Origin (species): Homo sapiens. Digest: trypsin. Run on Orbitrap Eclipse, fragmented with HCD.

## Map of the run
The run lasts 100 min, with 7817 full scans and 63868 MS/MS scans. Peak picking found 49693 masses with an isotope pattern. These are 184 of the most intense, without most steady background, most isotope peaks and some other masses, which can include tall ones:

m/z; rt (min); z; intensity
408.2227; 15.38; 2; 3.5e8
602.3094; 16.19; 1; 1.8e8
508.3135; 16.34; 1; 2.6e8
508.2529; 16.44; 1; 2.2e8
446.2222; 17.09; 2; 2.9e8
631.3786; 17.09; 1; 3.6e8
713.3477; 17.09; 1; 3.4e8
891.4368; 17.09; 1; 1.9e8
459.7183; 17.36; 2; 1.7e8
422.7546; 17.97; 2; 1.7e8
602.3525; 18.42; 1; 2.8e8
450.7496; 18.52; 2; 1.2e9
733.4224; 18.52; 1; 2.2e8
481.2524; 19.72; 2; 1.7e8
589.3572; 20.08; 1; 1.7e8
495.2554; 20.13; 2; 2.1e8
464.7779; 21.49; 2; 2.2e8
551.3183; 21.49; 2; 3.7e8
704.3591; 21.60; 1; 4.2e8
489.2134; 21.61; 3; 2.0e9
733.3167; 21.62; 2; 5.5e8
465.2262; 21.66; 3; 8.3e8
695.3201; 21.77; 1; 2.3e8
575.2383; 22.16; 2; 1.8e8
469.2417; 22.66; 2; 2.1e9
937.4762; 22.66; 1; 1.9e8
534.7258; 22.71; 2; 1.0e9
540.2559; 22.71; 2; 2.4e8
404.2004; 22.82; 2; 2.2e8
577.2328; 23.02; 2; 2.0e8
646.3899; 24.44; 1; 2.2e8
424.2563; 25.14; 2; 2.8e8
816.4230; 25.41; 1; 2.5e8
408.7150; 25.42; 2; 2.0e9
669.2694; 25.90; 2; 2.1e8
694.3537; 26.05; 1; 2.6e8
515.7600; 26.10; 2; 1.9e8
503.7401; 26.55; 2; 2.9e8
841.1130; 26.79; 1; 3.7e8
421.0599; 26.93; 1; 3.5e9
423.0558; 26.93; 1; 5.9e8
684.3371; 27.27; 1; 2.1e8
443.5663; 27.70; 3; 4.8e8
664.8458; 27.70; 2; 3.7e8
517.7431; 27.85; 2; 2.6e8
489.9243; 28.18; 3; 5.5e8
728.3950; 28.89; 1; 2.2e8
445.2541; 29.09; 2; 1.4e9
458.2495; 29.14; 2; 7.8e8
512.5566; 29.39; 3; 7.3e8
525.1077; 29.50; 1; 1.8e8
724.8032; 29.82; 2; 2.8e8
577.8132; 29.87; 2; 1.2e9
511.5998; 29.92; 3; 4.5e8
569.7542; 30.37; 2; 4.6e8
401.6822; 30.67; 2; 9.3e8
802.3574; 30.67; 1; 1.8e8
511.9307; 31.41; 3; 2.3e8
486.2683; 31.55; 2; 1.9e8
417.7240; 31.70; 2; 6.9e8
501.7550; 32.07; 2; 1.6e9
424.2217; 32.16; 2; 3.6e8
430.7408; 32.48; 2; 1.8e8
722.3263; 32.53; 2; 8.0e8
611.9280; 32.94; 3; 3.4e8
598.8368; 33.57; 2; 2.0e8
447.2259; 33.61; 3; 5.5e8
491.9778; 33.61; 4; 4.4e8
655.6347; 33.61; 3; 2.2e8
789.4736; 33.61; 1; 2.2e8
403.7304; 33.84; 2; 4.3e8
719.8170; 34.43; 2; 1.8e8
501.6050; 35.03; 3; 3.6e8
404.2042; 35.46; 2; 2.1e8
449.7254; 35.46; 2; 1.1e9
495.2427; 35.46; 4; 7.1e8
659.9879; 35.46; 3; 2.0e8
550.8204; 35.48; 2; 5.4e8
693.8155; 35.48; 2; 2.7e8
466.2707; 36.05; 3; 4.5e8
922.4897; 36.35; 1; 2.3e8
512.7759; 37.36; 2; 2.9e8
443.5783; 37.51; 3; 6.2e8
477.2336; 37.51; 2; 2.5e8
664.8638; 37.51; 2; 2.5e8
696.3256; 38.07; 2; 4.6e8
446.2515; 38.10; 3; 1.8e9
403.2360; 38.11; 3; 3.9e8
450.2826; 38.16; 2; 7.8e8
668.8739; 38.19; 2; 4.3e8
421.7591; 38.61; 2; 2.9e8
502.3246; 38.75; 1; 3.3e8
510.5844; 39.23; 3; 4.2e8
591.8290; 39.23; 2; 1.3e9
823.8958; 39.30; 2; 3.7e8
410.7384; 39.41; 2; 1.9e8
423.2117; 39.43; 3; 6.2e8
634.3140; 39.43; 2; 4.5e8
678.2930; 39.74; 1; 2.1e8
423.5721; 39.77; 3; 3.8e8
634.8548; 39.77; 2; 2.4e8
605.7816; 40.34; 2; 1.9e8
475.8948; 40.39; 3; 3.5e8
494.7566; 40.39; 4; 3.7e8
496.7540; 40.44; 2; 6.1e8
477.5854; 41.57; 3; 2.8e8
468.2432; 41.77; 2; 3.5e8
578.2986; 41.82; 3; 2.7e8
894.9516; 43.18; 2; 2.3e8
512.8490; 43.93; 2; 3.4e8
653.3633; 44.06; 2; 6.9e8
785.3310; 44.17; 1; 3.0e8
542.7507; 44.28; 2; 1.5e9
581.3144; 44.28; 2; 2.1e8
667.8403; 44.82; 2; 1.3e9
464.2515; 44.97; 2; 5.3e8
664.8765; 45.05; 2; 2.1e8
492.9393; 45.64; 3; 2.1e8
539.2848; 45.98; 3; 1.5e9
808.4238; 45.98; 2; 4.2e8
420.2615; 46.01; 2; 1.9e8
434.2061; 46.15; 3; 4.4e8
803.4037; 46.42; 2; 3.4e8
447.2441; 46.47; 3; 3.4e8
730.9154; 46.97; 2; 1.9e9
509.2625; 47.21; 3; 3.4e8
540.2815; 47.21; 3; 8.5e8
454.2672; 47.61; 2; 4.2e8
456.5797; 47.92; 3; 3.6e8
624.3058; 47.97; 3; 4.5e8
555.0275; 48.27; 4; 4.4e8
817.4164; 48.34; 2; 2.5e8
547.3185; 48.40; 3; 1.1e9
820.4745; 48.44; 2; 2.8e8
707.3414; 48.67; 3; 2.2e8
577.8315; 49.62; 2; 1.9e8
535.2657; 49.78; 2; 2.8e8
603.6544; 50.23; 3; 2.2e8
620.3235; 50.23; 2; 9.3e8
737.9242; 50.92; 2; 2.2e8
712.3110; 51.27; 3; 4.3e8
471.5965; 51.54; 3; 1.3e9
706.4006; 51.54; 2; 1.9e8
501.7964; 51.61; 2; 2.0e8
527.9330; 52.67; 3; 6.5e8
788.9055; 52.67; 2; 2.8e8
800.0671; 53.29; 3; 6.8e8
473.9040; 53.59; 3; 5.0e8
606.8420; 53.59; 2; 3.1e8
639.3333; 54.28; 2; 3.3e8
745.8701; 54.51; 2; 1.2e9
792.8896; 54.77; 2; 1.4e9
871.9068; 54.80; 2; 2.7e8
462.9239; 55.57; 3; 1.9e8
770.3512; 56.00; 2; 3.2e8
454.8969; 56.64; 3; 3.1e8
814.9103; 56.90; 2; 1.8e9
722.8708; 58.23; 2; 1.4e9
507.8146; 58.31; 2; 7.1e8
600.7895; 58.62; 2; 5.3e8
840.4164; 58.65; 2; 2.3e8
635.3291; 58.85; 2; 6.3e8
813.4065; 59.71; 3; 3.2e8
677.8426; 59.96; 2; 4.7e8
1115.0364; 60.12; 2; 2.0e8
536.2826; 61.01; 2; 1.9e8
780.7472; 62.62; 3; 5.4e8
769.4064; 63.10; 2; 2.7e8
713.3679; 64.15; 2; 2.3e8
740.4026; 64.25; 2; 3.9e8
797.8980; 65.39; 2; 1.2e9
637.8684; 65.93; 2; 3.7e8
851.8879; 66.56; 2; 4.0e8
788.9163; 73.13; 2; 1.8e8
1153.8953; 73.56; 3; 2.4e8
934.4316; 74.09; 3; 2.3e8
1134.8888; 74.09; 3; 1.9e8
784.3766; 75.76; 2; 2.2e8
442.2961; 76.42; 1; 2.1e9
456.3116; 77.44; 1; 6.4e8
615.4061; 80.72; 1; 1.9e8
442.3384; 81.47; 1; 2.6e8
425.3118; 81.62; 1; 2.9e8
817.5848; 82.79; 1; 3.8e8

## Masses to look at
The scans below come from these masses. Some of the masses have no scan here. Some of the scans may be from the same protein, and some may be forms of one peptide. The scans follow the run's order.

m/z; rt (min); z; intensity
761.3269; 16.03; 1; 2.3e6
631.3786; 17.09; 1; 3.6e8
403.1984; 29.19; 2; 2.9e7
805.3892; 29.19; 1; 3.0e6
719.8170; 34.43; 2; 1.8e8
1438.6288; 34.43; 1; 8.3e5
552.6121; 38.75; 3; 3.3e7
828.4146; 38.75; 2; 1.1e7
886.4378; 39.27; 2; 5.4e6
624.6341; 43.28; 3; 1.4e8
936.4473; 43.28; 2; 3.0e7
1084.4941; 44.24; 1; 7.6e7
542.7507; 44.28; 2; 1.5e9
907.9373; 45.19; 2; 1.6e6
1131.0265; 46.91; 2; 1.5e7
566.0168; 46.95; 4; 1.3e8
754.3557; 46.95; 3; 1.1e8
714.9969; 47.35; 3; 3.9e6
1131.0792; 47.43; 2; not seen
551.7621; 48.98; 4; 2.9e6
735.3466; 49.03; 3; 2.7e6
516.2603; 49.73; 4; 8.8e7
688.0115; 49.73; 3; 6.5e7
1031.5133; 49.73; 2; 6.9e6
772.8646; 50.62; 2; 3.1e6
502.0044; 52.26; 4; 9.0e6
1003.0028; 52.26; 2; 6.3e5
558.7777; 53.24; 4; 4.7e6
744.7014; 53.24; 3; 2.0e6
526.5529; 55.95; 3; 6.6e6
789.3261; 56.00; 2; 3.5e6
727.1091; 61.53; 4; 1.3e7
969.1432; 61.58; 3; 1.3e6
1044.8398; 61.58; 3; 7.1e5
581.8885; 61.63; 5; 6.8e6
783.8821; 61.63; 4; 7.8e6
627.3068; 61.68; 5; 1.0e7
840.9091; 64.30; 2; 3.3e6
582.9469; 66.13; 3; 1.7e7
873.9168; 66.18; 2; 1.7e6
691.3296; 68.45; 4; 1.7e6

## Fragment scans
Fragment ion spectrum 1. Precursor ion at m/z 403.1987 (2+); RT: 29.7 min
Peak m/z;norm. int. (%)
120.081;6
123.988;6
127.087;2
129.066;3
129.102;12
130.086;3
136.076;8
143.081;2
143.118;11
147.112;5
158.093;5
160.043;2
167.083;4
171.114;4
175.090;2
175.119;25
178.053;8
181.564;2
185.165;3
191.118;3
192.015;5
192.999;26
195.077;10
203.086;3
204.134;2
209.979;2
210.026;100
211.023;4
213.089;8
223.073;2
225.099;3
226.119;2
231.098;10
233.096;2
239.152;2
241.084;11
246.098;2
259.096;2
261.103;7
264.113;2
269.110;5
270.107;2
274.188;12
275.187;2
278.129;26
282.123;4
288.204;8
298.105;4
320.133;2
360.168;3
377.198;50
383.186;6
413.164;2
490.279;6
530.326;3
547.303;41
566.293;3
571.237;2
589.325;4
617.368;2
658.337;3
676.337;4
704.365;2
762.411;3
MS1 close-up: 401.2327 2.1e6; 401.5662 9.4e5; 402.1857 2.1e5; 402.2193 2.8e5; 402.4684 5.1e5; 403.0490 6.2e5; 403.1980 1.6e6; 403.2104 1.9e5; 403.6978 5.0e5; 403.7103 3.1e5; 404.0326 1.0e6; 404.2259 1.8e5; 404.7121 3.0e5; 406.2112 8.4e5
Assigned peaks: y3 = 377.198; y5 = 547.303; y2 = 278.129; y1 = 175.119; b2-H2O = 241.084; a2 = 231.098; y2-NH3 = 261.103; y4 = 490.279; y1-NH3 = 158.093; b3-H2O = 298.105; y3-NH3 = 360.168; y6-H2O = 658.337; b2 = 259.096
Leading candidate: EEGLVCR
Confidence in the match: almost certain, 99%
Protein: Mucin-5AC (MUC5AC, P98088)

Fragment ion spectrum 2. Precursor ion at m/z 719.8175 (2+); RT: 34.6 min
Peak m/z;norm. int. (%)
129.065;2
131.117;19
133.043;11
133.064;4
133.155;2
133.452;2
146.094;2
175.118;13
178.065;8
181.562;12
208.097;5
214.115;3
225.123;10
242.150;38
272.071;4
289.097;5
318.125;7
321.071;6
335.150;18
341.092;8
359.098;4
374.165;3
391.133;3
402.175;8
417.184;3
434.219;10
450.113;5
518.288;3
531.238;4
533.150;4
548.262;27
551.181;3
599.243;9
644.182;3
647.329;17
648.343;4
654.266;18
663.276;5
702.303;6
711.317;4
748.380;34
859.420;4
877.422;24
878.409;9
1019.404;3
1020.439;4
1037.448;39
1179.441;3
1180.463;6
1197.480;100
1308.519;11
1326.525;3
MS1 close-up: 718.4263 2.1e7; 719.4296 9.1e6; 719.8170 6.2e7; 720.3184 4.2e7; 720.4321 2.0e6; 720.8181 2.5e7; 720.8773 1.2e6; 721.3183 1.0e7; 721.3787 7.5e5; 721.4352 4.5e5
Assigned peaks: y9 = 1197.480; y8 = 1037.448; b2 = 242.150; y6 = 748.380; y4 = 548.262; y7 = 877.422; y10-H2O^2+ = 654.266; y2 = 335.150; y5 = 647.329; y1 = 175.118; y10-NH3 = 1308.519; imm(C(cam)) = 133.043; y3 = 434.219; b2-NH3 = 225.123; y9^2+ = 599.243; b3 = 402.175; y2-NH3 = 318.125; y9-NH3 = 1180.463; internal-C[Carbamidomethyl]C[Carbamidomethyl] = 321.071; internal-QC[Carbamidomethyl] = 289.097; internal-C[Carbamidomethyl]C[Carbamidomethyl]E = 450.113; y10^2+ = 663.276; y7-H2O = 859.420; y4-NH3 = 531.238; y8-NH3 = 1020.439; y3-NH3 = 417.184
Leading candidate: IQC[Carbamidomethyl]C[Carbamidomethyl]ETVNVC[Carbamidomethyl]R
Confidence in the match: almost certain, 99%
Protein: Mucin-5AC (MUC5AC, P98088)

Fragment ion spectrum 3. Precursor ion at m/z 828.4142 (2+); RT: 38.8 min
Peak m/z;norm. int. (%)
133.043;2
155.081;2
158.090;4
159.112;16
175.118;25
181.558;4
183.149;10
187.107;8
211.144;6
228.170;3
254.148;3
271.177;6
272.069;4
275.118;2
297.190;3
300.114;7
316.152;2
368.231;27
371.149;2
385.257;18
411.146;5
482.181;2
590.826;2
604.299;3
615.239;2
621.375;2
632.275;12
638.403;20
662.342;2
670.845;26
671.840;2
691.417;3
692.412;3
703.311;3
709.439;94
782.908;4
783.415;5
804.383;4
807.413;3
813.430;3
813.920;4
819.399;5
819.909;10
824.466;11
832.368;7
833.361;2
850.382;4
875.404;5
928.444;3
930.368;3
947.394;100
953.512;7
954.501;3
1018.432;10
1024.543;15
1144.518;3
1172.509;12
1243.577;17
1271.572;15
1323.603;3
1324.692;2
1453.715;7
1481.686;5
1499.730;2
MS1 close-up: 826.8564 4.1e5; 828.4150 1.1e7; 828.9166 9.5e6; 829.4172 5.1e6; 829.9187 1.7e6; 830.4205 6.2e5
Assigned peaks: b8 = 947.394; y7 = 709.439; y3-NH3 = 368.231; y12^2+ = 670.845; y1 = 175.118; y6 = 638.403; y3 = 385.257; a12 = 1243.577; a2 = 159.112; y10 = 1024.543; b12 = 1271.572; b5 = 632.275; b11 = 1172.509; y8 = 824.466; b9 = 1018.432; internal-PL-CO = 183.149; precursor-NH3^2+ = 819.909; b2 = 187.107; b7 = 832.368; a14 = 1453.715; y9 = 953.512; internal-PL = 211.144; y2-NH3 = 271.177; precursor-H2O^2+ = 819.399; b14 = 1481.686; y1-NH3 = 158.090; b6 = 703.311; y7-NH3 = 692.412; b8-NH3 = 930.368; a11 = 1144.518; imm(C(cam)) = 133.043; b3 = 316.152; internal-PG = 155.081; y11^2+ = 590.826; y6-NH3 = 621.375
Leading candidate: SVEC[Carbamidomethyl]RAEDAPGVPLR
Confidence in the match: almost certain, 99%
Protein: Mucin-5AC (MUC5AC, P98088)

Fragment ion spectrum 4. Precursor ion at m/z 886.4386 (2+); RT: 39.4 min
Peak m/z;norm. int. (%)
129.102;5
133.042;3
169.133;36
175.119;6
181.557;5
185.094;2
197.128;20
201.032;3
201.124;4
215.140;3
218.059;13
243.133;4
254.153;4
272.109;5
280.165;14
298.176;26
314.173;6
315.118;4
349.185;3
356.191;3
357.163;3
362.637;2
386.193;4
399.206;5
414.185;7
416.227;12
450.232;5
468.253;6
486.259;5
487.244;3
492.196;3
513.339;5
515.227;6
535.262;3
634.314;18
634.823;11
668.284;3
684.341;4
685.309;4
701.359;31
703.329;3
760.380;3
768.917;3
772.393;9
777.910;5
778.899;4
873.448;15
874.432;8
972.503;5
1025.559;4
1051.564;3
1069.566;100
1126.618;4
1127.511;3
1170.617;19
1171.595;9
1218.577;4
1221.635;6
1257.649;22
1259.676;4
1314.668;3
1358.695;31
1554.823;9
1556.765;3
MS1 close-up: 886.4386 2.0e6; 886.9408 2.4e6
Assigned peaks: y11 = 1069.566; internal-PV-CO = 169.133; y7 = 701.359; y14 = 1358.695; internal-PVT = 298.176; y13 = 1257.649; internal-PV = 197.128; y12 = 1170.617; y9 = 873.448; internal-PVT-H2O = 280.165; b2 = 218.059; y4 = 416.227; y8 = 772.393; y16 = 1554.823; b4 = 414.185; b5 = 515.227; y1 = 175.119; y4-NH3 = 399.206; y10 = 972.503; y16^2+ = 777.910; internal-PVTST = 486.259; y7-NH3 = 684.341; internal-VT = 201.124; b7-H2O = 685.309; b3 = 315.118; imm(C(cam)) = 133.042; internal-C[Carbamidomethyl]PV = 357.163; y11-H2O = 1051.564; y16-H2O^2+ = 768.917; internal-PS = 185.094
Leading candidate: GC[Carbamidomethyl]PVTSTPVTAPSTPSGR
Confidence in the match: almost certain, 99%
Protein: Mucin-5AC (MUC5AC, P98088)

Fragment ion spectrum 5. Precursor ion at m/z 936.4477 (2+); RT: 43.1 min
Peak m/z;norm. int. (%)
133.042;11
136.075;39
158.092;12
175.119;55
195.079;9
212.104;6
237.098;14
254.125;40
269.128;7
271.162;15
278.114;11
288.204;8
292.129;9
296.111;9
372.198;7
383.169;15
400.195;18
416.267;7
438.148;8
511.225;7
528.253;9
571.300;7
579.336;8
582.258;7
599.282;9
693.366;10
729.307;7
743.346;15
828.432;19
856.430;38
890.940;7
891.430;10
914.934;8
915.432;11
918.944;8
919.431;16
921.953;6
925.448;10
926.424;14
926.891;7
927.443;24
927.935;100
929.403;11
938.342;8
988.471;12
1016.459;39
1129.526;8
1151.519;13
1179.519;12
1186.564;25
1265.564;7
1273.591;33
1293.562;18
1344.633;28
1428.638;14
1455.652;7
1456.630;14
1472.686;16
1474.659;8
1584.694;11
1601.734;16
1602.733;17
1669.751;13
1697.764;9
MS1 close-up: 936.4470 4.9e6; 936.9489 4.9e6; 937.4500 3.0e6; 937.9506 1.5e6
Assigned peaks: precursor-NH3^2+ = 927.935; y1 = 175.119; b2-NH3 = 254.125; b9 = 1016.459; imm(Y) = 136.075; b8 = 856.430; y10 = 1273.591; y11 = 1344.633; y9 = 1186.564; precursor-H2O^2+ = 927.443; a8 = 828.432; b11 = 1293.562; b3 = 400.195; y13 isotope = 1602.733; y13 = 1601.734; y12 = 1472.686; b3-NH3 = 383.169; b7 = 743.346; b12 = 1456.630; a12 = 1428.638; a10 = 1151.519; y1-NH3 = 158.092; b10 = 1179.519; internal-YN = 278.114; imm(C(cam)) = 133.042; b13 = 1584.694; y5 = 693.366; b14 = 1697.764; internal-YQ = 292.129; b5 = 599.282; b4 = 528.253; y2 = 288.204; y4 = 579.336; y8 = 1129.526; a11 = 1265.564; b4-NH3 = 511.225; b5-NH3 = 582.258; y3 = 416.267; y12-NH3 = 1455.652; a3 = 372.198
Leading candidate: NREQASGLC[Carbamidomethyl]YNYQIR
Confidence in the match: almost certain, 99%
Protein: Mucin-5AC (MUC5AC, P98088)

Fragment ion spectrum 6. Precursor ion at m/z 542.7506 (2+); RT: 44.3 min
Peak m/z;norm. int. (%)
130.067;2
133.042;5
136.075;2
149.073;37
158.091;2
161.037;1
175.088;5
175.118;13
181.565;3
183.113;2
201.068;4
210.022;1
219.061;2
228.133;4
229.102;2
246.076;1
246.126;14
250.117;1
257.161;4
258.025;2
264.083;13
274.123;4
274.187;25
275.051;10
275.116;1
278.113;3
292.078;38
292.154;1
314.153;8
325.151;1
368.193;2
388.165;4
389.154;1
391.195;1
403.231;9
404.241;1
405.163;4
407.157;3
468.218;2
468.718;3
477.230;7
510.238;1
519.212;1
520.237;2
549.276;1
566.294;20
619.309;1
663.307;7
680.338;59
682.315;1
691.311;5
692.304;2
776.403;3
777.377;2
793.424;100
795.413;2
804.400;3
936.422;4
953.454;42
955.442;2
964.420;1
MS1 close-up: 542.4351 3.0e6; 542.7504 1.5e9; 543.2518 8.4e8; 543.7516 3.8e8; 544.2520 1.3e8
Assigned peaks: y6 = 793.424; y5 = 680.338; y7 = 953.454; b2 = 292.078; y2 = 274.187; y4 = 566.294; internal-C[Carbamidomethyl]L-CO = 246.126; y1 = 175.118; a2 = 264.083; y3 = 403.231; y5-NH3 = 663.307; y7^2+ = 477.230; imm(C(cam)) = 133.042; internal-C[Carbamidomethyl]L = 274.123; internal-C[Carbamidomethyl]LN = 388.165; y2-NH3 = 257.161; b3 = 405.163; y7-NH3 = 936.422; internal-LN = 228.133; y7-NH3^2+ = 468.718; internal-NY = 278.113; internal-NYE = 407.157; y1-NH3 = 158.091; imm(Y) = 136.075; internal-NY-CO = 250.117; b4 = 519.212
Leading candidate: MC[Carbamidomethyl]LNYEVR
Confidence in the match: almost certain, 99%
Protein: Mucin-5AC (MUC5AC, P98088)

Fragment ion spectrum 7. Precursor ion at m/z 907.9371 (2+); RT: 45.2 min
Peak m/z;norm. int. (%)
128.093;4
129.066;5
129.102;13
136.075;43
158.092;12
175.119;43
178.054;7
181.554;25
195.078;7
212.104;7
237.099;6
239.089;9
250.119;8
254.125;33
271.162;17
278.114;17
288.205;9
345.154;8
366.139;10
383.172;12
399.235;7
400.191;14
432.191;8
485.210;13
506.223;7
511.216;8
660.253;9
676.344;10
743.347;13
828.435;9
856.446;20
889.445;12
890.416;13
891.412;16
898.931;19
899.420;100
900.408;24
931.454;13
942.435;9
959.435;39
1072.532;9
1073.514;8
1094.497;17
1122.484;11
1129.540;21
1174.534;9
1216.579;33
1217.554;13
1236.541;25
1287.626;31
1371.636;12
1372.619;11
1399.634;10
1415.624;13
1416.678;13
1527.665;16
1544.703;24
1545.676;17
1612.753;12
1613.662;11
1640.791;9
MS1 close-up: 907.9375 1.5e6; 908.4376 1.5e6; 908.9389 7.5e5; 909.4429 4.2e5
Compared with scan 5, this peptide measures about 57.02 Da lighter. Recurring here: scan 5's b3, b7, y1 and y2. Shifted by that mass: that scan's b9 to 959.435, b10 to 1122.484, b11 to 1236.541, b13 to 1527.665, y9 to 1129.540.
Assigned peaks: precursor-NH3^2+ = 899.420; imm(Y) = 136.075; y1 = 175.119; b9 = 959.435; b2-NH3 = 254.125; y10 = 1216.579; y11 = 1287.626; b11 = 1236.541; y13 = 1544.703; y9 = 1129.540; y6 = 856.446; precursor-H2O^2+ = 898.931; internal-YN = 278.114; a10 = 1094.497; b13 = 1527.665; b3 = 400.191; b7 = 743.347; y1-NH3 = 158.092; b3-NH3 = 383.172; b10 = 1122.484; y5-NH3 = 676.344; y8 = 1072.532; y2 = 288.205; internal-YN-CO = 250.119; y3-NH3 = 399.235
Leading candidate: NREQASGLCYNYQIR
Confidence in the match: almost certain, 99%
Protein: Mucin-5AC (MUC5AC, P98088)

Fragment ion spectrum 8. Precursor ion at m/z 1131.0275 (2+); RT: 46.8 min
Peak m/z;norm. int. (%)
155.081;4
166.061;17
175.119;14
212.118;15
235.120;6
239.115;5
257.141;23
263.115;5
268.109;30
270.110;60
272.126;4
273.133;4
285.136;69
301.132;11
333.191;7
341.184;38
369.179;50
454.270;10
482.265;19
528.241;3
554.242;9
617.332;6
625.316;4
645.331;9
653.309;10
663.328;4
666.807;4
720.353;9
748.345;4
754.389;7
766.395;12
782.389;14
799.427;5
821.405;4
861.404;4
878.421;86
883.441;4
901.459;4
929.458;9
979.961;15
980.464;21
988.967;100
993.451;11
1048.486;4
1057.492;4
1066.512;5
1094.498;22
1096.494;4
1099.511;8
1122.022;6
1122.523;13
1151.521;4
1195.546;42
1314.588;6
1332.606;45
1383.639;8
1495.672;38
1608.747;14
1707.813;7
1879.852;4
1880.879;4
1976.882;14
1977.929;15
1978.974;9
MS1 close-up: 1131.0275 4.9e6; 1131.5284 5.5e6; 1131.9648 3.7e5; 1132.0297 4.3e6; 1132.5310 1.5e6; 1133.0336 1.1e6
Assigned peaks: y19^2+ = 988.967; y9 = 878.421; b2 = 285.136; internal-PGD = 270.110; internal-PGDV = 369.179; y13 = 1332.606; y12 = 1195.546; y14 = 1495.672; a2 = 257.141; y11 = 1094.498; y19-NH3^2+ = 980.464; internal-PGDVI = 482.265; y19-H2O^2+ = 979.961; y1 = 175.119; y15 = 1608.747; precursor-NH3^2+ = 1122.523; b7 = 766.395; y10 = 993.451; internal-YH = 301.132; b6 = 653.309; internal-PGDVIY = 645.331; b8 = 929.458; y7 = 720.353; b5 = 554.242; b12 = 1383.639; y3 = 333.191; y16 = 1707.813; internal-HP = 235.120; precursor-H2O^2+ = 1122.022; y13-H2O = 1314.588; b9 = 1066.512; internal-HT = 239.115; y14^2+ = 748.345; y13^2+ = 666.807; a6 = 625.316; y20^2+ = 1057.492; y8 = 821.405; y9-NH3 = 861.404; internal-GDV = 272.126; y18 = 1879.852; internal-PG = 155.081; y6 = 663.328; y20-H2O^2+ = 1048.486; a8 = 901.459
Leading candidate: FHPGDVIYHTTDGTGGC[Carbamidomethyl]ISAR
Confidence in the match: almost certain, 99%
Protein: Mucin-5AC (MUC5AC, P98088)

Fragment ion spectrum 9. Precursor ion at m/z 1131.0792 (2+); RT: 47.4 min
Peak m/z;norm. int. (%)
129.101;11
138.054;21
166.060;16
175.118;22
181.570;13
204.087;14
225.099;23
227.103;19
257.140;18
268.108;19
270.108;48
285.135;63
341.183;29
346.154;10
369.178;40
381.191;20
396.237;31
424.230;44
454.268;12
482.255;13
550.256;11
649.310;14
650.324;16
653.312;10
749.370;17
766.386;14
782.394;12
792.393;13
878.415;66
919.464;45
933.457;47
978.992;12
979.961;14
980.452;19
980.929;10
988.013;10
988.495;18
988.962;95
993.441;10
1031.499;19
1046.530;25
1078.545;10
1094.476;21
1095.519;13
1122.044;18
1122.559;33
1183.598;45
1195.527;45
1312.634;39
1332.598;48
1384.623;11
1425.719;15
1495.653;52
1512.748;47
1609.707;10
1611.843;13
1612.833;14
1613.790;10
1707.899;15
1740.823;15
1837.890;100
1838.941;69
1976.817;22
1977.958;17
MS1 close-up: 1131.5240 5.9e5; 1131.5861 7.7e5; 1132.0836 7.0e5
Assigned peaks: y16 = 1837.890; y13 = 1512.748; y8 = 933.457; y10 = 1183.598; y16^2+ = 919.464; b4 = 424.230; y11 = 1312.634; precursor-NH3^2+ = 1122.559; a4 = 396.237; y9 = 1046.530; y1 = 175.118; y18^2+ = 1031.499; b6 = 650.324; y12 = 1425.719; b15 = 1612.833; y5 = 649.310; y14 = 1611.843; y17-H2O^2+ = 978.992; b10 = 1078.545
Leading candidate: AKSHPEVSIEHLGQVVQC[Carbamidomethyl]SR
Confidence in the match: almost certain, 99%
Protein: Mucin-5AC (MUC5AC, P98088)
Looks chimeric with: FHPGDVIYHTTDGTGGC[Carbamidomethyl]ISAR [z=2] - b2 = 285.135; b7 = 766.386; y9 = 878.415; y10 = 993.441; y12 = 1195.527; y13 = 1332.598; y14 = 1495.653

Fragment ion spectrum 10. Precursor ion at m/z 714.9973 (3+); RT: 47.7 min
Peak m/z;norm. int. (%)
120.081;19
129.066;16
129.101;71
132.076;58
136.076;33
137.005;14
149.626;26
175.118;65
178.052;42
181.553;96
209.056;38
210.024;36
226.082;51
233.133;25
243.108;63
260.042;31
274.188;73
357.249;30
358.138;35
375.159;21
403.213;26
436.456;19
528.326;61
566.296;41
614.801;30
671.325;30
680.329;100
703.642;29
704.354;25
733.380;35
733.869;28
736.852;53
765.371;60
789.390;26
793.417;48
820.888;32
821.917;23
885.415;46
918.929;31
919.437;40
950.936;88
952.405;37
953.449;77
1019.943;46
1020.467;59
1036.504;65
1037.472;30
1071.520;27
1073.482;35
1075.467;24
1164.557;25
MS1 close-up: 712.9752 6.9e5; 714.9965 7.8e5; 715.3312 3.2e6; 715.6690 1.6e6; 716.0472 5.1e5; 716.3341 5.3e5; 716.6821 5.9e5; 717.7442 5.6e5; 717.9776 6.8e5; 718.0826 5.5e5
Relative to scan 6, this peptide measures about 1058.48 Da heavier. Shared peaks include that scan's y1, y2, y4, y5, y6 and y7.
Assigned peaks: y5 = 680.329; y15^2+ = 950.936; y7 = 953.449; y2 = 274.188; y1 = 175.118; b2 = 243.108; y12^2+ = 765.371; y11^2+ = 736.852; b2-NH3 = 226.082; y6 = 793.417; y4 = 566.296; b3 = 358.138; imm(Y) = 136.076; y13-NH3^2+ = 820.888; y9^2+ = 614.801; imm(F) = 120.081
Leading candidate: NQDQQGPFKM[Oxidation]C[Carbamidomethyl]LNYEVR
Confidence in the match: almost certain, 99%
Protein: Mucin-5AC (MUC5AC, P98088)

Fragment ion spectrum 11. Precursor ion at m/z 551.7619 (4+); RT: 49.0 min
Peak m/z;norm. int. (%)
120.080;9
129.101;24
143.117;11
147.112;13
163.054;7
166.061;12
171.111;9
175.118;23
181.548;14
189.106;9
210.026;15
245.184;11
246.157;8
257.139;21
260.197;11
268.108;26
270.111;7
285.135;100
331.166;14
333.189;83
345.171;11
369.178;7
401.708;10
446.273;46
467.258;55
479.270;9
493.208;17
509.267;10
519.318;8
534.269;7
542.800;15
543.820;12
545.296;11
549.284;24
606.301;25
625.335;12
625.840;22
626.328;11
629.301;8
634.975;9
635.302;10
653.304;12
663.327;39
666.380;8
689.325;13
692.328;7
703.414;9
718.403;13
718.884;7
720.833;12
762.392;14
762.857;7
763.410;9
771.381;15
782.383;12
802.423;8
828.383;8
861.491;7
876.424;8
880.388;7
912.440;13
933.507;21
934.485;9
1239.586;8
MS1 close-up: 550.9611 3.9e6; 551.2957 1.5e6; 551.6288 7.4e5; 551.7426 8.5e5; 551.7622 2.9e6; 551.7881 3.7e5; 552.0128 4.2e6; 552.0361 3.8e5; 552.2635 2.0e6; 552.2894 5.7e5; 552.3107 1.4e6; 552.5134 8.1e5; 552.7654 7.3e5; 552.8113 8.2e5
Relative to scan 8, the neutral mass is about 57.02 Da lighter. The peaks in common include that scan's b2, b6, y1 and y3. Moved by the same mass: scan 8's y6 to 606.301, y7 to 663.327.
Assigned peaks: b2 = 285.135; y3 = 333.189; y4 = 446.273; y7 = 663.327; y6 = 606.301; y5 = 549.284; y1 = 175.118; a2 = 257.139; b13^2+ = 720.833; b6 = 653.304; b6-H2O = 635.302; imm(F) = 120.080; b16^2+ = 828.383; y2 = 246.157; b12^2+ = 692.328; internal-PGD = 270.111; internal-PGDV = 369.178
Leading candidate: FHPGDVIYHTTDGTGGCISAR
Confidence in the match: almost certain, 99%
Protein: Mucin-5AC (MUC5AC, P98088)

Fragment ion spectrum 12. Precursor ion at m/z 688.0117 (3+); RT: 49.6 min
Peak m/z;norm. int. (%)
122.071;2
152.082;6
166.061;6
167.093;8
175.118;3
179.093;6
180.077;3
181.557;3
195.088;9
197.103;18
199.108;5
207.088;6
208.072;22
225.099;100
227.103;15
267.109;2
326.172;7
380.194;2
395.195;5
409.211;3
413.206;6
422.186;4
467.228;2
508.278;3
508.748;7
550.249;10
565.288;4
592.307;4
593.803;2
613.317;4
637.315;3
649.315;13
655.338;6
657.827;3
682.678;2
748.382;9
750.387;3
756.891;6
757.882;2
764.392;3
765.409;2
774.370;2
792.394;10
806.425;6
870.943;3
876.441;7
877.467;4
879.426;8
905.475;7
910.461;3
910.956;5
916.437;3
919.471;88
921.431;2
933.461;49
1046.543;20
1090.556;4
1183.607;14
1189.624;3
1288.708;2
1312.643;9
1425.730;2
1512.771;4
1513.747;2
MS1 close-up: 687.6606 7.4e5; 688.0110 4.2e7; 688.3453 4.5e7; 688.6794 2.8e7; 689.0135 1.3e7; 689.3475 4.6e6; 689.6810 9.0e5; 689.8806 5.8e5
Compared with scan 9, this peptide measures about 199.13 Da lighter. The peaks in common include scan 9's y1, y5, y8, y9, y10, y11, y12 and y16^2+. Shifted by that mass: scan 9's b4 to 225.099 (b2 here), b10 to 879.426 (b8 here).
Assigned peaks: b2 = 225.099; y16^2+ = 919.471; y8 = 933.461; y9 = 1046.543; a2 = 197.103; internal-PE = 227.103; y10 = 1183.607; y5 = 649.315; y4 = 550.249; y11 = 1312.643; y6 = 748.382; b8 = 879.426; internal-PEV = 326.172; b9^2+ = 508.748; y7 = 876.441; internal-PEVS = 413.206; y14^2+ = 806.425; b2-H2O = 207.088; internal-PEVSIE = 655.338; b14^2+ = 756.891; internal-PE-CO = 199.108; y16-NH3^2+ = 910.956; y10^2+ = 592.307; b10^2+ = 565.288; y16^3+ = 613.317; y3 = 422.186; b14 = 1512.771; y8-NH3 = 916.437; y15^2+ = 870.943; b12^2+ = 657.827; y16-H2O^2+ = 910.461; b7 = 750.387; y1 = 175.118; y4-NH3^2+ = 267.109; y12 = 1425.730; internal-IEH = 380.194; y8^2+ = 467.228; b11^2+ = 593.803
Leading candidate: SHPEVSIEHLGQVVQC[Carbamidomethyl]SR
Confidence in the match: almost certain, 99%
Protein: Mucin-5AC (MUC5AC, P98088)

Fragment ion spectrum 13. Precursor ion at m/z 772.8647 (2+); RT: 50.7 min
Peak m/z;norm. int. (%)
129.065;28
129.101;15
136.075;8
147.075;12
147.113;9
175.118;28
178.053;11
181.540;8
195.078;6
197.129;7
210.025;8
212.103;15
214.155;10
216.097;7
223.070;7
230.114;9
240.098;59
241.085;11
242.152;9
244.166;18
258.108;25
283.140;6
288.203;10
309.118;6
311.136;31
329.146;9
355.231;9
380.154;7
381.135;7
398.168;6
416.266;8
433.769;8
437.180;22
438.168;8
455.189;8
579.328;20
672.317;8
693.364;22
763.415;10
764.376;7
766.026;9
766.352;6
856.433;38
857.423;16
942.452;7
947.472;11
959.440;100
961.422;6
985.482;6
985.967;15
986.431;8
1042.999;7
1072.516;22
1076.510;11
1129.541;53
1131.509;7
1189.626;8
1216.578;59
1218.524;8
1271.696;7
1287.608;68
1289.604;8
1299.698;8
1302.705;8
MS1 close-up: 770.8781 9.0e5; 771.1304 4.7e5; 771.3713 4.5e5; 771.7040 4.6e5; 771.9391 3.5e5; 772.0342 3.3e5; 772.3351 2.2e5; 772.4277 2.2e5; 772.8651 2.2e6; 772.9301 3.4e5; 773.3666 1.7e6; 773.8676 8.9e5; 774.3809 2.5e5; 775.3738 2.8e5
Against scan 7, this peptide measures about 270.14 Da lighter. The peaks in common include scan 7's y1, y2, y6, y8, y9, y10 and y11.
Assigned peaks: y7 = 959.440; y11 = 1287.608; b2-H2O = 240.098; y10 = 1216.578; y9 = 1129.541; y6 = 856.433; b3-H2O = 311.136; y1 = 175.118; b2 = 258.108; y8 = 1072.516; y5 = 693.364; y4 = 579.328; b2-NH3 = 241.085; internal-QI-CO = 214.155; y2 = 288.203; b3 = 329.146; internal-QI = 242.152; a2 = 230.114; imm(Y) = 136.075; b5-H2O = 455.189; y3 = 416.266; internal-ASG = 216.097; b4-H2O = 398.168
Leading candidate: EQASGLCYNYQIR
Confidence in the match: almost certain, 99%
Protein: Mucin-5AC (MUC5AC, P98088)

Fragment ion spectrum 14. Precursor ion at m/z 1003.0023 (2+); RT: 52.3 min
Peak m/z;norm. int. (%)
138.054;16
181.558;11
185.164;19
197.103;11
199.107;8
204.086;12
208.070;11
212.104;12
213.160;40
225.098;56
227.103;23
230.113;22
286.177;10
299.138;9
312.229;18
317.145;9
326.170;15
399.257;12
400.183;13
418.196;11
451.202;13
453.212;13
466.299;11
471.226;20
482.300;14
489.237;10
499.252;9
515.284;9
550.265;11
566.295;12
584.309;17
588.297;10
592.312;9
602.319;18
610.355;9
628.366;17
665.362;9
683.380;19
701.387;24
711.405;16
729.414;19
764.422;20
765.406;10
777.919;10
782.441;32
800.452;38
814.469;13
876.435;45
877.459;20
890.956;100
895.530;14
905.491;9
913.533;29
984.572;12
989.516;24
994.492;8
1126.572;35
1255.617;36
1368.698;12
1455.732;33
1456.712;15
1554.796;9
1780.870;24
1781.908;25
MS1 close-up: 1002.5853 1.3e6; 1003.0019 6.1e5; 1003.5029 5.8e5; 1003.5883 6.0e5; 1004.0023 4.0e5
Compared with scan 12, this peptide measures about 57.02 Da lighter. The peaks in common include that scan's b2. Moved by the same mass: that scan's y8 to 876.435, y9 to 989.516, y10 to 1126.572, y11 to 1255.617, y12 to 1368.698.
Assigned peaks: y16^2+ = 890.956; b2 = 225.098; y8 = 876.435; y11 = 1255.617; y10 = 1126.572; y13 = 1455.732; y16 = 1780.870; y9 = 989.516; internal-PEV = 326.170; y12 = 1368.698; b5 = 550.265; a2 = 197.103; y14^2+ = 777.919; y14 = 1554.796; precursor-NH3^2+ = 994.492
Leading candidate: SHPEVSIEHLGQVVQCSR
Confidence in the match: highly likely, 90%
Protein: Mucin-5AC (MUC5AC, P98088)

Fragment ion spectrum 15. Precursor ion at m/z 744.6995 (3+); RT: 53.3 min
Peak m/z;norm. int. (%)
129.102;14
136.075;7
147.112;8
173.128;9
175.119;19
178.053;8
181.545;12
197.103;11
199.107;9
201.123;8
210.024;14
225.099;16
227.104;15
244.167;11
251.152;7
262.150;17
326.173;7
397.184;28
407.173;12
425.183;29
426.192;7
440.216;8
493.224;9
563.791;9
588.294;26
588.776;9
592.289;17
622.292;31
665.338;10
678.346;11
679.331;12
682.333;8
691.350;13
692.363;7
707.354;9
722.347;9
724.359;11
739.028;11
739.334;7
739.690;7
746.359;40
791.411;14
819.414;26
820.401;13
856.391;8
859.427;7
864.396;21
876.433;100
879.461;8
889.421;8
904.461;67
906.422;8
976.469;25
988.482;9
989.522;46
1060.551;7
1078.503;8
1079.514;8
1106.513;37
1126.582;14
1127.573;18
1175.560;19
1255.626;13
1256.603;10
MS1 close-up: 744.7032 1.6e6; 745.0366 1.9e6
Assigned peaks: y8 = 876.433; y16^2+ = 904.461; y9 = 989.522; b10 = 1106.513; b11^2+ = 622.292; b4 = 425.183; a4 = 397.184; y7 = 819.414; b8 = 864.396; y1 = 175.119; y2 = 262.150; y5 = 592.289; internal-SH = 225.099; internal-PE = 227.104; y10 = 1126.582; y14^2+ = 791.411; y6 = 691.350; y11 = 1255.626; b4-H2O = 407.173; internal-SH-CO = 197.103; precursor-NH3^3+ = 739.028; y4 = 493.224; b13^2+ = 707.354; internal-PE-CO = 199.107; y10^2+ = 563.791; internal-PEVN = 440.216; internal-HL = 251.152; internal-PEV = 326.173
Leading candidate: AESHPEVNIEHLGQVVQCSR
Confidence in the match: almost certain, 99%
Protein: Mucin-5AC (MUC5AC, P98088)

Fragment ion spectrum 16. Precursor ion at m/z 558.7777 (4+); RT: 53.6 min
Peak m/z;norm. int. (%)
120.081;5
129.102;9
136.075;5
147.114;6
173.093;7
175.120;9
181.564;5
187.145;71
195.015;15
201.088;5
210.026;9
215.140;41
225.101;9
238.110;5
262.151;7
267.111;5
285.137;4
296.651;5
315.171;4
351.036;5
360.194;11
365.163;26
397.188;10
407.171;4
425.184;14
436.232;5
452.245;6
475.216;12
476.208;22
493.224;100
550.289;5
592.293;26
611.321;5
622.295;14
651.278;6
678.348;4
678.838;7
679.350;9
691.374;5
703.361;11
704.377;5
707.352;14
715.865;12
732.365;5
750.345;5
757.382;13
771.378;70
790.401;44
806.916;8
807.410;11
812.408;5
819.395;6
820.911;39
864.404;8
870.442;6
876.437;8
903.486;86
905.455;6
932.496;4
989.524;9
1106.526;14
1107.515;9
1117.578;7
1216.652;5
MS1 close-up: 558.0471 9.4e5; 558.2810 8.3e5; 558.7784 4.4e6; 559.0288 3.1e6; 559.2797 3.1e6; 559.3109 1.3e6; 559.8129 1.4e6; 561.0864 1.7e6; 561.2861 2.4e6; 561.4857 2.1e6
The same neutral mass as scan 15, in a different charge state and at about the same time. The peaks in common include that scan's b11^2+, b13^2+, y1, y2, y4, y5, y8 and y9.
Assigned peaks: y4 = 493.224; b14^2+ = 771.378; b15^2+ = 820.911; y5 = 592.293; y3 = 365.163; b13^2+ = 707.352; b4 = 425.184; b10 = 1106.526; b11^2+ = 622.295; y4-H2O = 475.216; a4 = 397.188; y1 = 175.120; internal-SH = 225.101; y9 = 989.524; y8 = 876.437; b8 = 864.404; y2 = 262.151; a2 = 173.093; b12^2+ = 678.838; b6 = 651.278; b16^2+ = 870.442; y5^2+ = 296.651; y4-H2O^2+ = 238.110; b15-NH3^2+ = 812.408; y6 = 691.374; internal-HLGQ = 436.232; b7 = 750.345; b2 = 201.088; internal-EH = 267.111; b4-H2O = 407.171
Leading candidate: AESHPEVNIEHLGQVVQCSR
Confidence in the match: almost certain, 99%
Protein: Mucin-5AC (MUC5AC, P98088)

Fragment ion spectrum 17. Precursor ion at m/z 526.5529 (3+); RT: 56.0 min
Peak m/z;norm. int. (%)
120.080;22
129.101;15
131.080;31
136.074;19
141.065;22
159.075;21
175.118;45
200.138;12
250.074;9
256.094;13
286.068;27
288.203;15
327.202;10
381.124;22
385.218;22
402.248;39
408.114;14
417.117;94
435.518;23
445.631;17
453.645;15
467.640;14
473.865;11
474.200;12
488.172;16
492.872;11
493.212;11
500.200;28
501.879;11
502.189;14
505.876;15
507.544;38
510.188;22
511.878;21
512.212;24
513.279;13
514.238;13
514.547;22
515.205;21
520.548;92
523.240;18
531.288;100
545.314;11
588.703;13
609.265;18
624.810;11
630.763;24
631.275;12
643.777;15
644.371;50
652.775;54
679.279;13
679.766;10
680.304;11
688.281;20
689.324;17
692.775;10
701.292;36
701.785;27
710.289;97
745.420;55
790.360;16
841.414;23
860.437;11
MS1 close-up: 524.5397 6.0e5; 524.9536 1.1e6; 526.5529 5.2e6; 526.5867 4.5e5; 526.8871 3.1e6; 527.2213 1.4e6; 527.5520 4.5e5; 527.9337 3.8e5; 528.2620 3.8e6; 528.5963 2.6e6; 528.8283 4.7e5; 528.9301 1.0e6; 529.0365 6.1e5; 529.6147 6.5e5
Assigned peaks: y4 = 531.288; y12^2+ = 710.289; precursor-H2O^3+ = 520.548; y6 = 745.420; y11^2+ = 652.775; y5 = 644.371; y1 = 175.118; y3 = 402.248; y13^3+ = 507.544; y12-H2O^2+ = 701.292; a2 = 131.080; y12-NH3^2+ = 701.785; y11^3+ = 435.518; y3-NH3 = 385.218; b2-H2O = 141.065; imm(F) = 120.080; b2 = 159.075; y10^2+ = 609.265; y2 = 288.203; y11-H2O^2+ = 643.777; b3-H2O = 256.094; y4-H2O = 513.279; y7 = 860.437
Leading candidate: GTDSGDFDTLENLR with a calcium ion in place of two protons (+37.947 Da) (unlocalised)
Confidence in the match: highly likely, 90%
Protein: Mucin-5AC (MUC5AC, P98088)

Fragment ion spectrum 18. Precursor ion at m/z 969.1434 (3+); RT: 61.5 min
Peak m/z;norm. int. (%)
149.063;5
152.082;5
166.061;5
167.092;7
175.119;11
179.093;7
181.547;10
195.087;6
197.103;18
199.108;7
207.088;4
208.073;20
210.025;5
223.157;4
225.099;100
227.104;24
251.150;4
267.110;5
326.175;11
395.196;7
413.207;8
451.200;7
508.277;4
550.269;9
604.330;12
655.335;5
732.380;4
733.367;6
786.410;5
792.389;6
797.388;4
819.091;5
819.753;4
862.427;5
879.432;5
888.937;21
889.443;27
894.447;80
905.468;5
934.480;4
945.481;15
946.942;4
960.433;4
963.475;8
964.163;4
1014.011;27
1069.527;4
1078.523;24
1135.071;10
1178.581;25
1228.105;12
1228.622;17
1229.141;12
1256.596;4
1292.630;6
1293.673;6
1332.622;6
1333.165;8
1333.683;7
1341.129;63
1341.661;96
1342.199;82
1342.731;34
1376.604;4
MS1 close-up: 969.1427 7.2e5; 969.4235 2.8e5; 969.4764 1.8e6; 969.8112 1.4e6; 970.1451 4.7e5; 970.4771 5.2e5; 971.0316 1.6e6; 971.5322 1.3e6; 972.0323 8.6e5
Relative to scan 12, this peptide measures about 843.40 Da heavier. The peaks in common include that scan's b2, b8 and y1. Moved by the same mass, divided by the ion's charge: that scan's y8^2+ to 888.937 (y15^2+ here), y10^2+ to 1014.011 (y17^2+ here), y14^2+ to 1228.105 (y21^2+ here), y15^2+ to 1292.630 (y22^2+ here), y16^3+ to 894.447 (y23^3+ here).
Assigned peaks: b2 = 225.099; y23^3+ = 894.447; y15^2+ isotope = 889.443; y17^2+ = 1014.011; y20^2+ = 1178.581; y18^2+ = 1078.523; y15^2+ = 888.937; a2 = 197.103; y16^2+ = 945.481; y5 = 604.330; y21^2+ = 1228.105; internal-PEV = 326.175; y1 = 175.119; y19^2+ = 1135.071; b5 = 550.269; precursor-NH3^3+ = 963.475; internal-PEVS = 413.207; b4 = 451.200; y22^2+ = 1292.630; y6 = 733.367; y23-NH3^2+ = 1332.622; y7 = 862.427; internal-PEVSIE = 655.335; b8 = 879.432; y11-NH3 = 1376.604; b2-H2O = 207.088; b7-H2O = 732.380; y18-H2O^2+ = 1069.527
Leading candidate: SHPEVSIEHLGQVVQC[Carbamidomethyl]SREEGLVC[Carbamidomethyl]R
Confidence in the match: almost certain, 99%
Protein: Mucin-5AC (MUC5AC, P98088)

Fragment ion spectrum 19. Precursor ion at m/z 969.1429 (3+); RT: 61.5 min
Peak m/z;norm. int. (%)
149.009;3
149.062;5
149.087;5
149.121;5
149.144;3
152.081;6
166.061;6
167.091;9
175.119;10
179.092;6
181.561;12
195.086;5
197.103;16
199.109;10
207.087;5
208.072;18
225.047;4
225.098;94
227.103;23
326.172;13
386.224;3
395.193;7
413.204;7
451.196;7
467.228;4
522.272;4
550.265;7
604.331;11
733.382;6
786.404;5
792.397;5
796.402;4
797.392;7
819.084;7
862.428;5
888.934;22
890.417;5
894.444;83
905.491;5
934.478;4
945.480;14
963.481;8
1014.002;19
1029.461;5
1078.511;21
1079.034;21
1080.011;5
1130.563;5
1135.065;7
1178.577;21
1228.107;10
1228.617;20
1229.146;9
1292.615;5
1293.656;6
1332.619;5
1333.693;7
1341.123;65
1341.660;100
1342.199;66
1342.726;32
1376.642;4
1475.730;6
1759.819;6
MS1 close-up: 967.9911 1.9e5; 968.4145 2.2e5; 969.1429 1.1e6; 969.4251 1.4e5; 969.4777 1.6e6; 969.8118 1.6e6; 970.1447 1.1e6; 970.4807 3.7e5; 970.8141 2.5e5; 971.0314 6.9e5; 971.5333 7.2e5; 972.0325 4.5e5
Same precursor as scan 18 and at about the same time. Shared peaks include scan 18's y16^2+, y17^2+, y18^2+, y19^2+, y20^2+, y21^2+, y22^2+ and y23^3+.
Assigned peaks: b2 = 225.098; y23^3+ = 894.444; y15^2+ = 888.934; y20^2+ = 1178.577; y18^2+ = 1078.511; y21^2+ isotope = 1228.617; y17^2+ = 1014.002; a2 = 197.103; y16^2+ = 945.480; internal-PEV = 326.172; y5 = 604.331; y21^2+ = 1228.107; y1 = 175.119; precursor-NH3^3+ = 963.481; y19^2+ = 1135.065; b4 = 451.196; b5 = 550.265; internal-PEVS = 413.204; y15-NH3 = 1759.819; y22^2+ = 1292.615; b2-H2O = 207.087; y13^2+ = 796.402; internal-SIEH = 467.228; a5 = 522.272
Leading candidate: SHPEVSIEHLGQVVQC[Carbamidomethyl]SREEGLVC[Carbamidomethyl]R
Confidence in the match: almost certain, 99%
Protein: Mucin-5AC (MUC5AC, P98088)

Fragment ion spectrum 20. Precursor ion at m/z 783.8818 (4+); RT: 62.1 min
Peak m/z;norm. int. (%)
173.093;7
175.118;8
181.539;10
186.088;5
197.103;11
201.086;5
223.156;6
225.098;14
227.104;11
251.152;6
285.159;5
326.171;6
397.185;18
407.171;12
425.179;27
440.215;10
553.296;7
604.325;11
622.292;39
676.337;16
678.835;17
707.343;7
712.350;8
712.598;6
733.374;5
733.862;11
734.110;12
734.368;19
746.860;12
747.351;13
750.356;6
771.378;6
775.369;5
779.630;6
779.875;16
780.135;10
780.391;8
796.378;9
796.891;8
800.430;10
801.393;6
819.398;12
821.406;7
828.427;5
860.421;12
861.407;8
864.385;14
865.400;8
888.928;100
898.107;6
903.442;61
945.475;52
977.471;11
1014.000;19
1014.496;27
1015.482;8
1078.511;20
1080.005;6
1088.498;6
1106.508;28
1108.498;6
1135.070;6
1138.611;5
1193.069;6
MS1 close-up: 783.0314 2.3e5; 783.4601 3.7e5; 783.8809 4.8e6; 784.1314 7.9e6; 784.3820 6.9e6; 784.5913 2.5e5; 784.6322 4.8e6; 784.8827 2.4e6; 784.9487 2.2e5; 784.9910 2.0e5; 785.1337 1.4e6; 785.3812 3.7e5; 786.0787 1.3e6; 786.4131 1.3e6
Compared with scan 16, the neutral mass is about 900.42 Da heavier. The peaks in common include scan 16's b7, b8, b10, b11^2+, b12^2+, b13^2+, b14^2+ and y1. Moved by the same mass, divided by the ion's charge: scan 16's y5^2+ to 746.860 (y12^2+ here).
Assigned peaks: y15^2+ = 888.928; y23^3+ = 903.442; y16^2+ = 945.475; b11^2+ = 622.292; b10 = 1106.508; b4 = 425.179; b18^2+ = 1014.496; y18^2+ = 1078.511; y17^2+ = 1014.000; a4 = 397.185; b12^2+ = 678.835; precursor-NH3^4+ isotope = 779.875; y17^3+ = 676.337; internal-SH = 225.098; b8 = 864.385; y12^2+ = 746.860; b4-H2O = 407.171; y14^2+ = 860.421; y25^4+ isotope = 734.110; b9 = 977.471; y5 = 604.325; y25^4+ = 733.862; internal-SH-CO = 197.103; internal-PE = 227.104; internal-PEVN = 440.215; y13^2+ = 796.378; y1 = 175.118; b13^2+ = 707.343; internal-PEVNI = 553.296; a2 = 173.093; b7 = 750.356; internal-PEV = 326.171; b10-H2O = 1088.498; internal-HL-CO = 223.156; precursor-NH3^4+ = 779.630; y19^2+ = 1135.070; b14^2+ = 771.378; internal-HL = 251.152; internal-GQ = 186.088; y6 = 733.374; b2 = 201.086
Leading candidate: AESHPEVNIEHLGQVVQC[Carbamidomethyl]SREEGLVC[Carbamidomethyl]R
Confidence in the match: almost certain, 99%
Protein: Mucin-5AC (MUC5AC, P98088)

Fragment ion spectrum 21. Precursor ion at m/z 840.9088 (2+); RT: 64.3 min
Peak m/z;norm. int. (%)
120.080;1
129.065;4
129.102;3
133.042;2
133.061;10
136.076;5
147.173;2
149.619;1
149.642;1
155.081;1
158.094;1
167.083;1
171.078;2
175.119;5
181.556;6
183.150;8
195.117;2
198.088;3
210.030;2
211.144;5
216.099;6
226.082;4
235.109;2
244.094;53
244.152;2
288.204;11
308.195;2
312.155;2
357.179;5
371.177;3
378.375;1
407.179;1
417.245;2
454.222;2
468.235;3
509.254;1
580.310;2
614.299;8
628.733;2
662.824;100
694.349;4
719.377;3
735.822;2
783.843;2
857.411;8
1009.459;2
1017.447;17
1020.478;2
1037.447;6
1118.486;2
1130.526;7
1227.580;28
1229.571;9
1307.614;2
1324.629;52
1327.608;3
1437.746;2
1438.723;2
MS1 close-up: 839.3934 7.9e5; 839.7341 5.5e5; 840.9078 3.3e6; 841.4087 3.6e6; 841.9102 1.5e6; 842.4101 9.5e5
Assigned peaks: y10^2+ = 662.824; b2 = 244.094; y10 = 1324.629; y9 = 1227.580; y7 = 1017.447; y2 = 288.204; y9^2+ = 614.299; internal-LP-CO = 183.150; y6 = 857.411; y8 = 1130.526; a2 = 216.099; y1 = 175.119; imm(Y) = 136.076; internal-LP = 211.144; b3 = 357.179; y5 = 694.349; b2-H2O = 226.082; internal-PIC[Carbamidomethyl] = 371.177; y11^2+ = 719.377; y10-NH3 = 1307.614; internal-LPP = 308.195; y11 = 1437.746; y4 = 580.310; b4 = 454.222; y3 = 417.245; imm(C(cam)) = 133.042; y1-NH3 = 158.094
Leading candidate: N[Deamidated]QLPPIC[Carbamidomethyl]YNYEIR
Confidence in the match: more likely than not, 75%
Not ruled out: NQ[Deamidated]LPPIC[Carbamidomethyl]YNYEIR - less likely, 20%
Same sequence; the site is what is uncertain.
Protein: Mucin-5AC (MUC5AC, P98088)

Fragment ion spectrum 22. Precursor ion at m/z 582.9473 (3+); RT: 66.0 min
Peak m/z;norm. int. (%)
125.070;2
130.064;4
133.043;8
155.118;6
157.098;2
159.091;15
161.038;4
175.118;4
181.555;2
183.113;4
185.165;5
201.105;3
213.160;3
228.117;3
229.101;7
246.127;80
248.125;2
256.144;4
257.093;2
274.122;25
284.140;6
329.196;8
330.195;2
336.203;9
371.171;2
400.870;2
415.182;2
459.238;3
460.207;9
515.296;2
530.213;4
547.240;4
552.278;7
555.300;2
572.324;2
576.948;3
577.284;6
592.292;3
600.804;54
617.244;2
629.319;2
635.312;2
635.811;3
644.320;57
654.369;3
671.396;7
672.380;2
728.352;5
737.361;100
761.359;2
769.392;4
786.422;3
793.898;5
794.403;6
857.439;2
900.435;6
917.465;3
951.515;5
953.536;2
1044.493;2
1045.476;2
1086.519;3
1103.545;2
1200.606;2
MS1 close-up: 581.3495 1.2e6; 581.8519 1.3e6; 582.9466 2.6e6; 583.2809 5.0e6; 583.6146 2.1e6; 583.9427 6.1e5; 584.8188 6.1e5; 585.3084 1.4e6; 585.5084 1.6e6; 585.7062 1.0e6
Assigned peaks: y12^2+ = 737.361; a2 = 246.127; y11^2+ = 644.320; y10^2+ = 600.804; b2 = 274.122; imm(W) = 159.091; b3 = 460.207; y6^2+ = 336.203; y3 = 329.196; a1 = 133.043; y6 = 671.396; y9^2+ = 552.278; y13^2+ isotope = 794.403; internal-PW = 284.140; y8-NH3 = 900.435; precursor-NH3^3+ = 577.284; y13^2+ = 793.898; y12-H2O^2+ = 728.352; y7-NH3 = 769.392; internal-PW-CO = 256.144; b4 = 547.240; y1 = 175.118; internal-PWMD = 530.213; y10-NH3^2+ = 592.292; y8 = 917.465; y11-NH3^2+ = 635.811; precursor-H2O^3+ = 576.948; y8^2+ = 459.238; y7 = 786.422; y6-NH3 = 654.369; y9-NH3 = 1086.519; y5-NH3 = 555.300; y11-H2O^2+ = 635.312; y9 = 1103.545; y10 = 1200.606; y5 = 572.324; internal-PWM = 415.182; internal-WSP = 371.171
Leading candidate: C[Carbamidomethyl]LWSPWMDVSRPGR
Confidence in the match: almost certain, 99%
Protein: Mucin-5AC (MUC5AC, P98088)

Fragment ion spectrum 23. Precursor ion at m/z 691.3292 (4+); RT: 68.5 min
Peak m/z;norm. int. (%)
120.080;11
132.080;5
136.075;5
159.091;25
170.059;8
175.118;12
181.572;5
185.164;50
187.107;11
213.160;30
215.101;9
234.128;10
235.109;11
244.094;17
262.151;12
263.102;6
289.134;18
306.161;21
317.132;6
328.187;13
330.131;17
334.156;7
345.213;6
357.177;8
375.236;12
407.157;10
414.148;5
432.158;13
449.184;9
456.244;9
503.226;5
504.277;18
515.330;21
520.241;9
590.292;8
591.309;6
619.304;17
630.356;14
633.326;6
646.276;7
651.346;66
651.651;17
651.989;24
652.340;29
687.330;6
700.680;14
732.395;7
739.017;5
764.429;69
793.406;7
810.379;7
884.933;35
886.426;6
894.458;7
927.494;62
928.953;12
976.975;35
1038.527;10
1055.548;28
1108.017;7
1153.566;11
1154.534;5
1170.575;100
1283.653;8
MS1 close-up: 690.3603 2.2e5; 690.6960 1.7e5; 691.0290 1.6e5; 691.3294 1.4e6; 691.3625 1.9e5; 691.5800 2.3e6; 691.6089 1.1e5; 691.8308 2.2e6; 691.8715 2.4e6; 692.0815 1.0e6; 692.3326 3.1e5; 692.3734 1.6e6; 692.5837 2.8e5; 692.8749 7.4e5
Assigned peaks: y18^2+ = 976.975; y16^2+ = 884.933; imm(W) = 159.091; y18^3+ isotope = 651.989; y4 = 515.330; a2 = 306.161; y17^3+ = 619.304; y18^3+ = 651.651; internal-DVD = 330.131; y19^3+ = 700.680; y5 = 630.356; y1 = 175.118; imm(F) = 120.080; b3 = 449.184; internal-N[Deamidated]NII = 456.244; y16^3+ = 590.292; y22^3+ = 810.379; b2 = 334.156; y6 = 793.406; y7 = 894.458; y20^2+ = 1108.017; y20^3+ = 739.017; imm(Y) = 136.075
Leading candidate: WFDVDFPSPGPHGGDKETYN[Deamidated]NIIR
Confidence in the match: highly likely, 95%
Protein: Mucin-5AC (MUC5AC, P98088)

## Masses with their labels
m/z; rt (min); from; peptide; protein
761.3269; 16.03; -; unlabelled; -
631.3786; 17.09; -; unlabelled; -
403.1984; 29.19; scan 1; EEGLVCR; MUC5AC
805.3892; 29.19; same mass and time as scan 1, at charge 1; EEGLVCR; MUC5AC
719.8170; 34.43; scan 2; IQC[Carbamidomethyl]C[Carbamidomethyl]ETVNVC[Carbamidomethyl]R; MUC5AC
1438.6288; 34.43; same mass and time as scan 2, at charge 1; IQC[Carbamidomethyl]C[Carbamidomethyl]ETVNVC[Carbamidomethyl]R; MUC5AC
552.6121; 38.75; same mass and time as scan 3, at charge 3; SVEC[Carbamidomethyl]RAEDAPGVPLR; MUC5AC
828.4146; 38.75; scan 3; SVEC[Carbamidomethyl]RAEDAPGVPLR; MUC5AC
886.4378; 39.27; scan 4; GC[Carbamidomethyl]PVTSTPVTAPSTPSGR; MUC5AC
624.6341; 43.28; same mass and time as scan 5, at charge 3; NREQASGLC[Carbamidomethyl]YNYQIR; MUC5AC
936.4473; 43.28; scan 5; NREQASGLC[Carbamidomethyl]YNYQIR; MUC5AC
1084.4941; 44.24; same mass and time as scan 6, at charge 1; MC[Carbamidomethyl]LNYEVR; MUC5AC
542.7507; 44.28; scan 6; MC[Carbamidomethyl]LNYEVR; MUC5AC
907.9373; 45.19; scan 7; NREQASGLCYNYQIR; MUC5AC
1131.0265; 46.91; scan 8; FHPGDVIYHTTDGTGGC[Carbamidomethyl]ISAR; MUC5AC
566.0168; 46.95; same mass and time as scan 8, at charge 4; FHPGDVIYHTTDGTGGC[Carbamidomethyl]ISAR; MUC5AC
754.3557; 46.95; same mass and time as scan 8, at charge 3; FHPGDVIYHTTDGTGGC[Carbamidomethyl]ISAR; MUC5AC
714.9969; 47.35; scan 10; NQDQQGPFKM[Oxidation]C[Carbamidomethyl]LNYEVR; MUC5AC
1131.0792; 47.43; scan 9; AKSHPEVSIEHLGQVVQC[Carbamidomethyl]SR; MUC5AC
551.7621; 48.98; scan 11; FHPGDVIYHTTDGTGGCISAR; MUC5AC
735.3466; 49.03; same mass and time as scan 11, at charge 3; FHPGDVIYHTTDGTGGCISAR; MUC5AC
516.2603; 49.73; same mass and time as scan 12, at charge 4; SHPEVSIEHLGQVVQC[Carbamidomethyl]SR; MUC5AC
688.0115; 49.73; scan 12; SHPEVSIEHLGQVVQC[Carbamidomethyl]SR; MUC5AC
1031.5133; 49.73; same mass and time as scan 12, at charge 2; SHPEVSIEHLGQVVQC[Carbamidomethyl]SR; MUC5AC
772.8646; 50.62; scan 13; EQASGLCYNYQIR; MUC5AC
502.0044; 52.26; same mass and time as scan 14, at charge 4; SHPEVSIEHLGQVVQCSR; MUC5AC
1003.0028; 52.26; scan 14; SHPEVSIEHLGQVVQCSR; MUC5AC
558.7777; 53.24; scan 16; AESHPEVNIEHLGQVVQCSR; MUC5AC
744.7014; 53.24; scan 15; AESHPEVNIEHLGQVVQCSR; MUC5AC
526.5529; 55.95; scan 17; GTDSGDFDTLENLR, carrying a calcium ion in place of two protons (+37.947 Da) at an undetermined site; MUC5AC
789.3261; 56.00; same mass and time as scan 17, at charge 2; GTDSGDFDTLENLR and a calcium ion in place of two protons (+37.947 Da), position not fixed by the fragments; MUC5AC
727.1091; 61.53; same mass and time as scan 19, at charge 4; SHPEVSIEHLGQVVQC[Carbamidomethyl]SREEGLVC[Carbamidomethyl]R; MUC5AC
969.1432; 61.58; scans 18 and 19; SHPEVSIEHLGQVVQC[Carbamidomethyl]SREEGLVC[Carbamidomethyl]R; MUC5AC
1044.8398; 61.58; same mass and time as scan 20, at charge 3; AESHPEVNIEHLGQVVQC[Carbamidomethyl]SREEGLVC[Carbamidomethyl]R; MUC5AC
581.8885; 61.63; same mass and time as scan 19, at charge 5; SHPEVSIEHLGQVVQC[Carbamidomethyl]SREEGLVC[Carbamidomethyl]R; MUC5AC
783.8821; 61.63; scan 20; AESHPEVNIEHLGQVVQC[Carbamidomethyl]SREEGLVC[Carbamidomethyl]R; MUC5AC
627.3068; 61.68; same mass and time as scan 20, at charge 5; AESHPEVNIEHLGQVVQC[Carbamidomethyl]SREEGLVC[Carbamidomethyl]R; MUC5AC
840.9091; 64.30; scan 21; N[Deamidated]QLPPIC[Carbamidomethyl]YNYEIR (site uncertain); MUC5AC
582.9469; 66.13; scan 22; C[Carbamidomethyl]LWSPWMDVSRPGR; MUC5AC
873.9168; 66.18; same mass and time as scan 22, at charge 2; C[Carbamidomethyl]LWSPWMDVSRPGR; MUC5AC
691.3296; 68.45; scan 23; WFDVDFPSPGPHGGDKETYN[Deamidated]NIIR; MUC5AC

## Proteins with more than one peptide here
- Scans 1, 2, 3, 4, 5, 6, 7, 8, 9, 10, 11, 12, 13, 14, 15, 16, 17, 18, 19, 20, 21, 22 and 23: 18 peptides of Mucin-5AC (MUC5AC, P98088). These scans cover residues 1284-1304, 1387-1414, 1426-1440, 1458-1472, 1655-1678, 1752-1775, 1794-1837, 2219-2236 and 4678-4704 of its 5654 residues.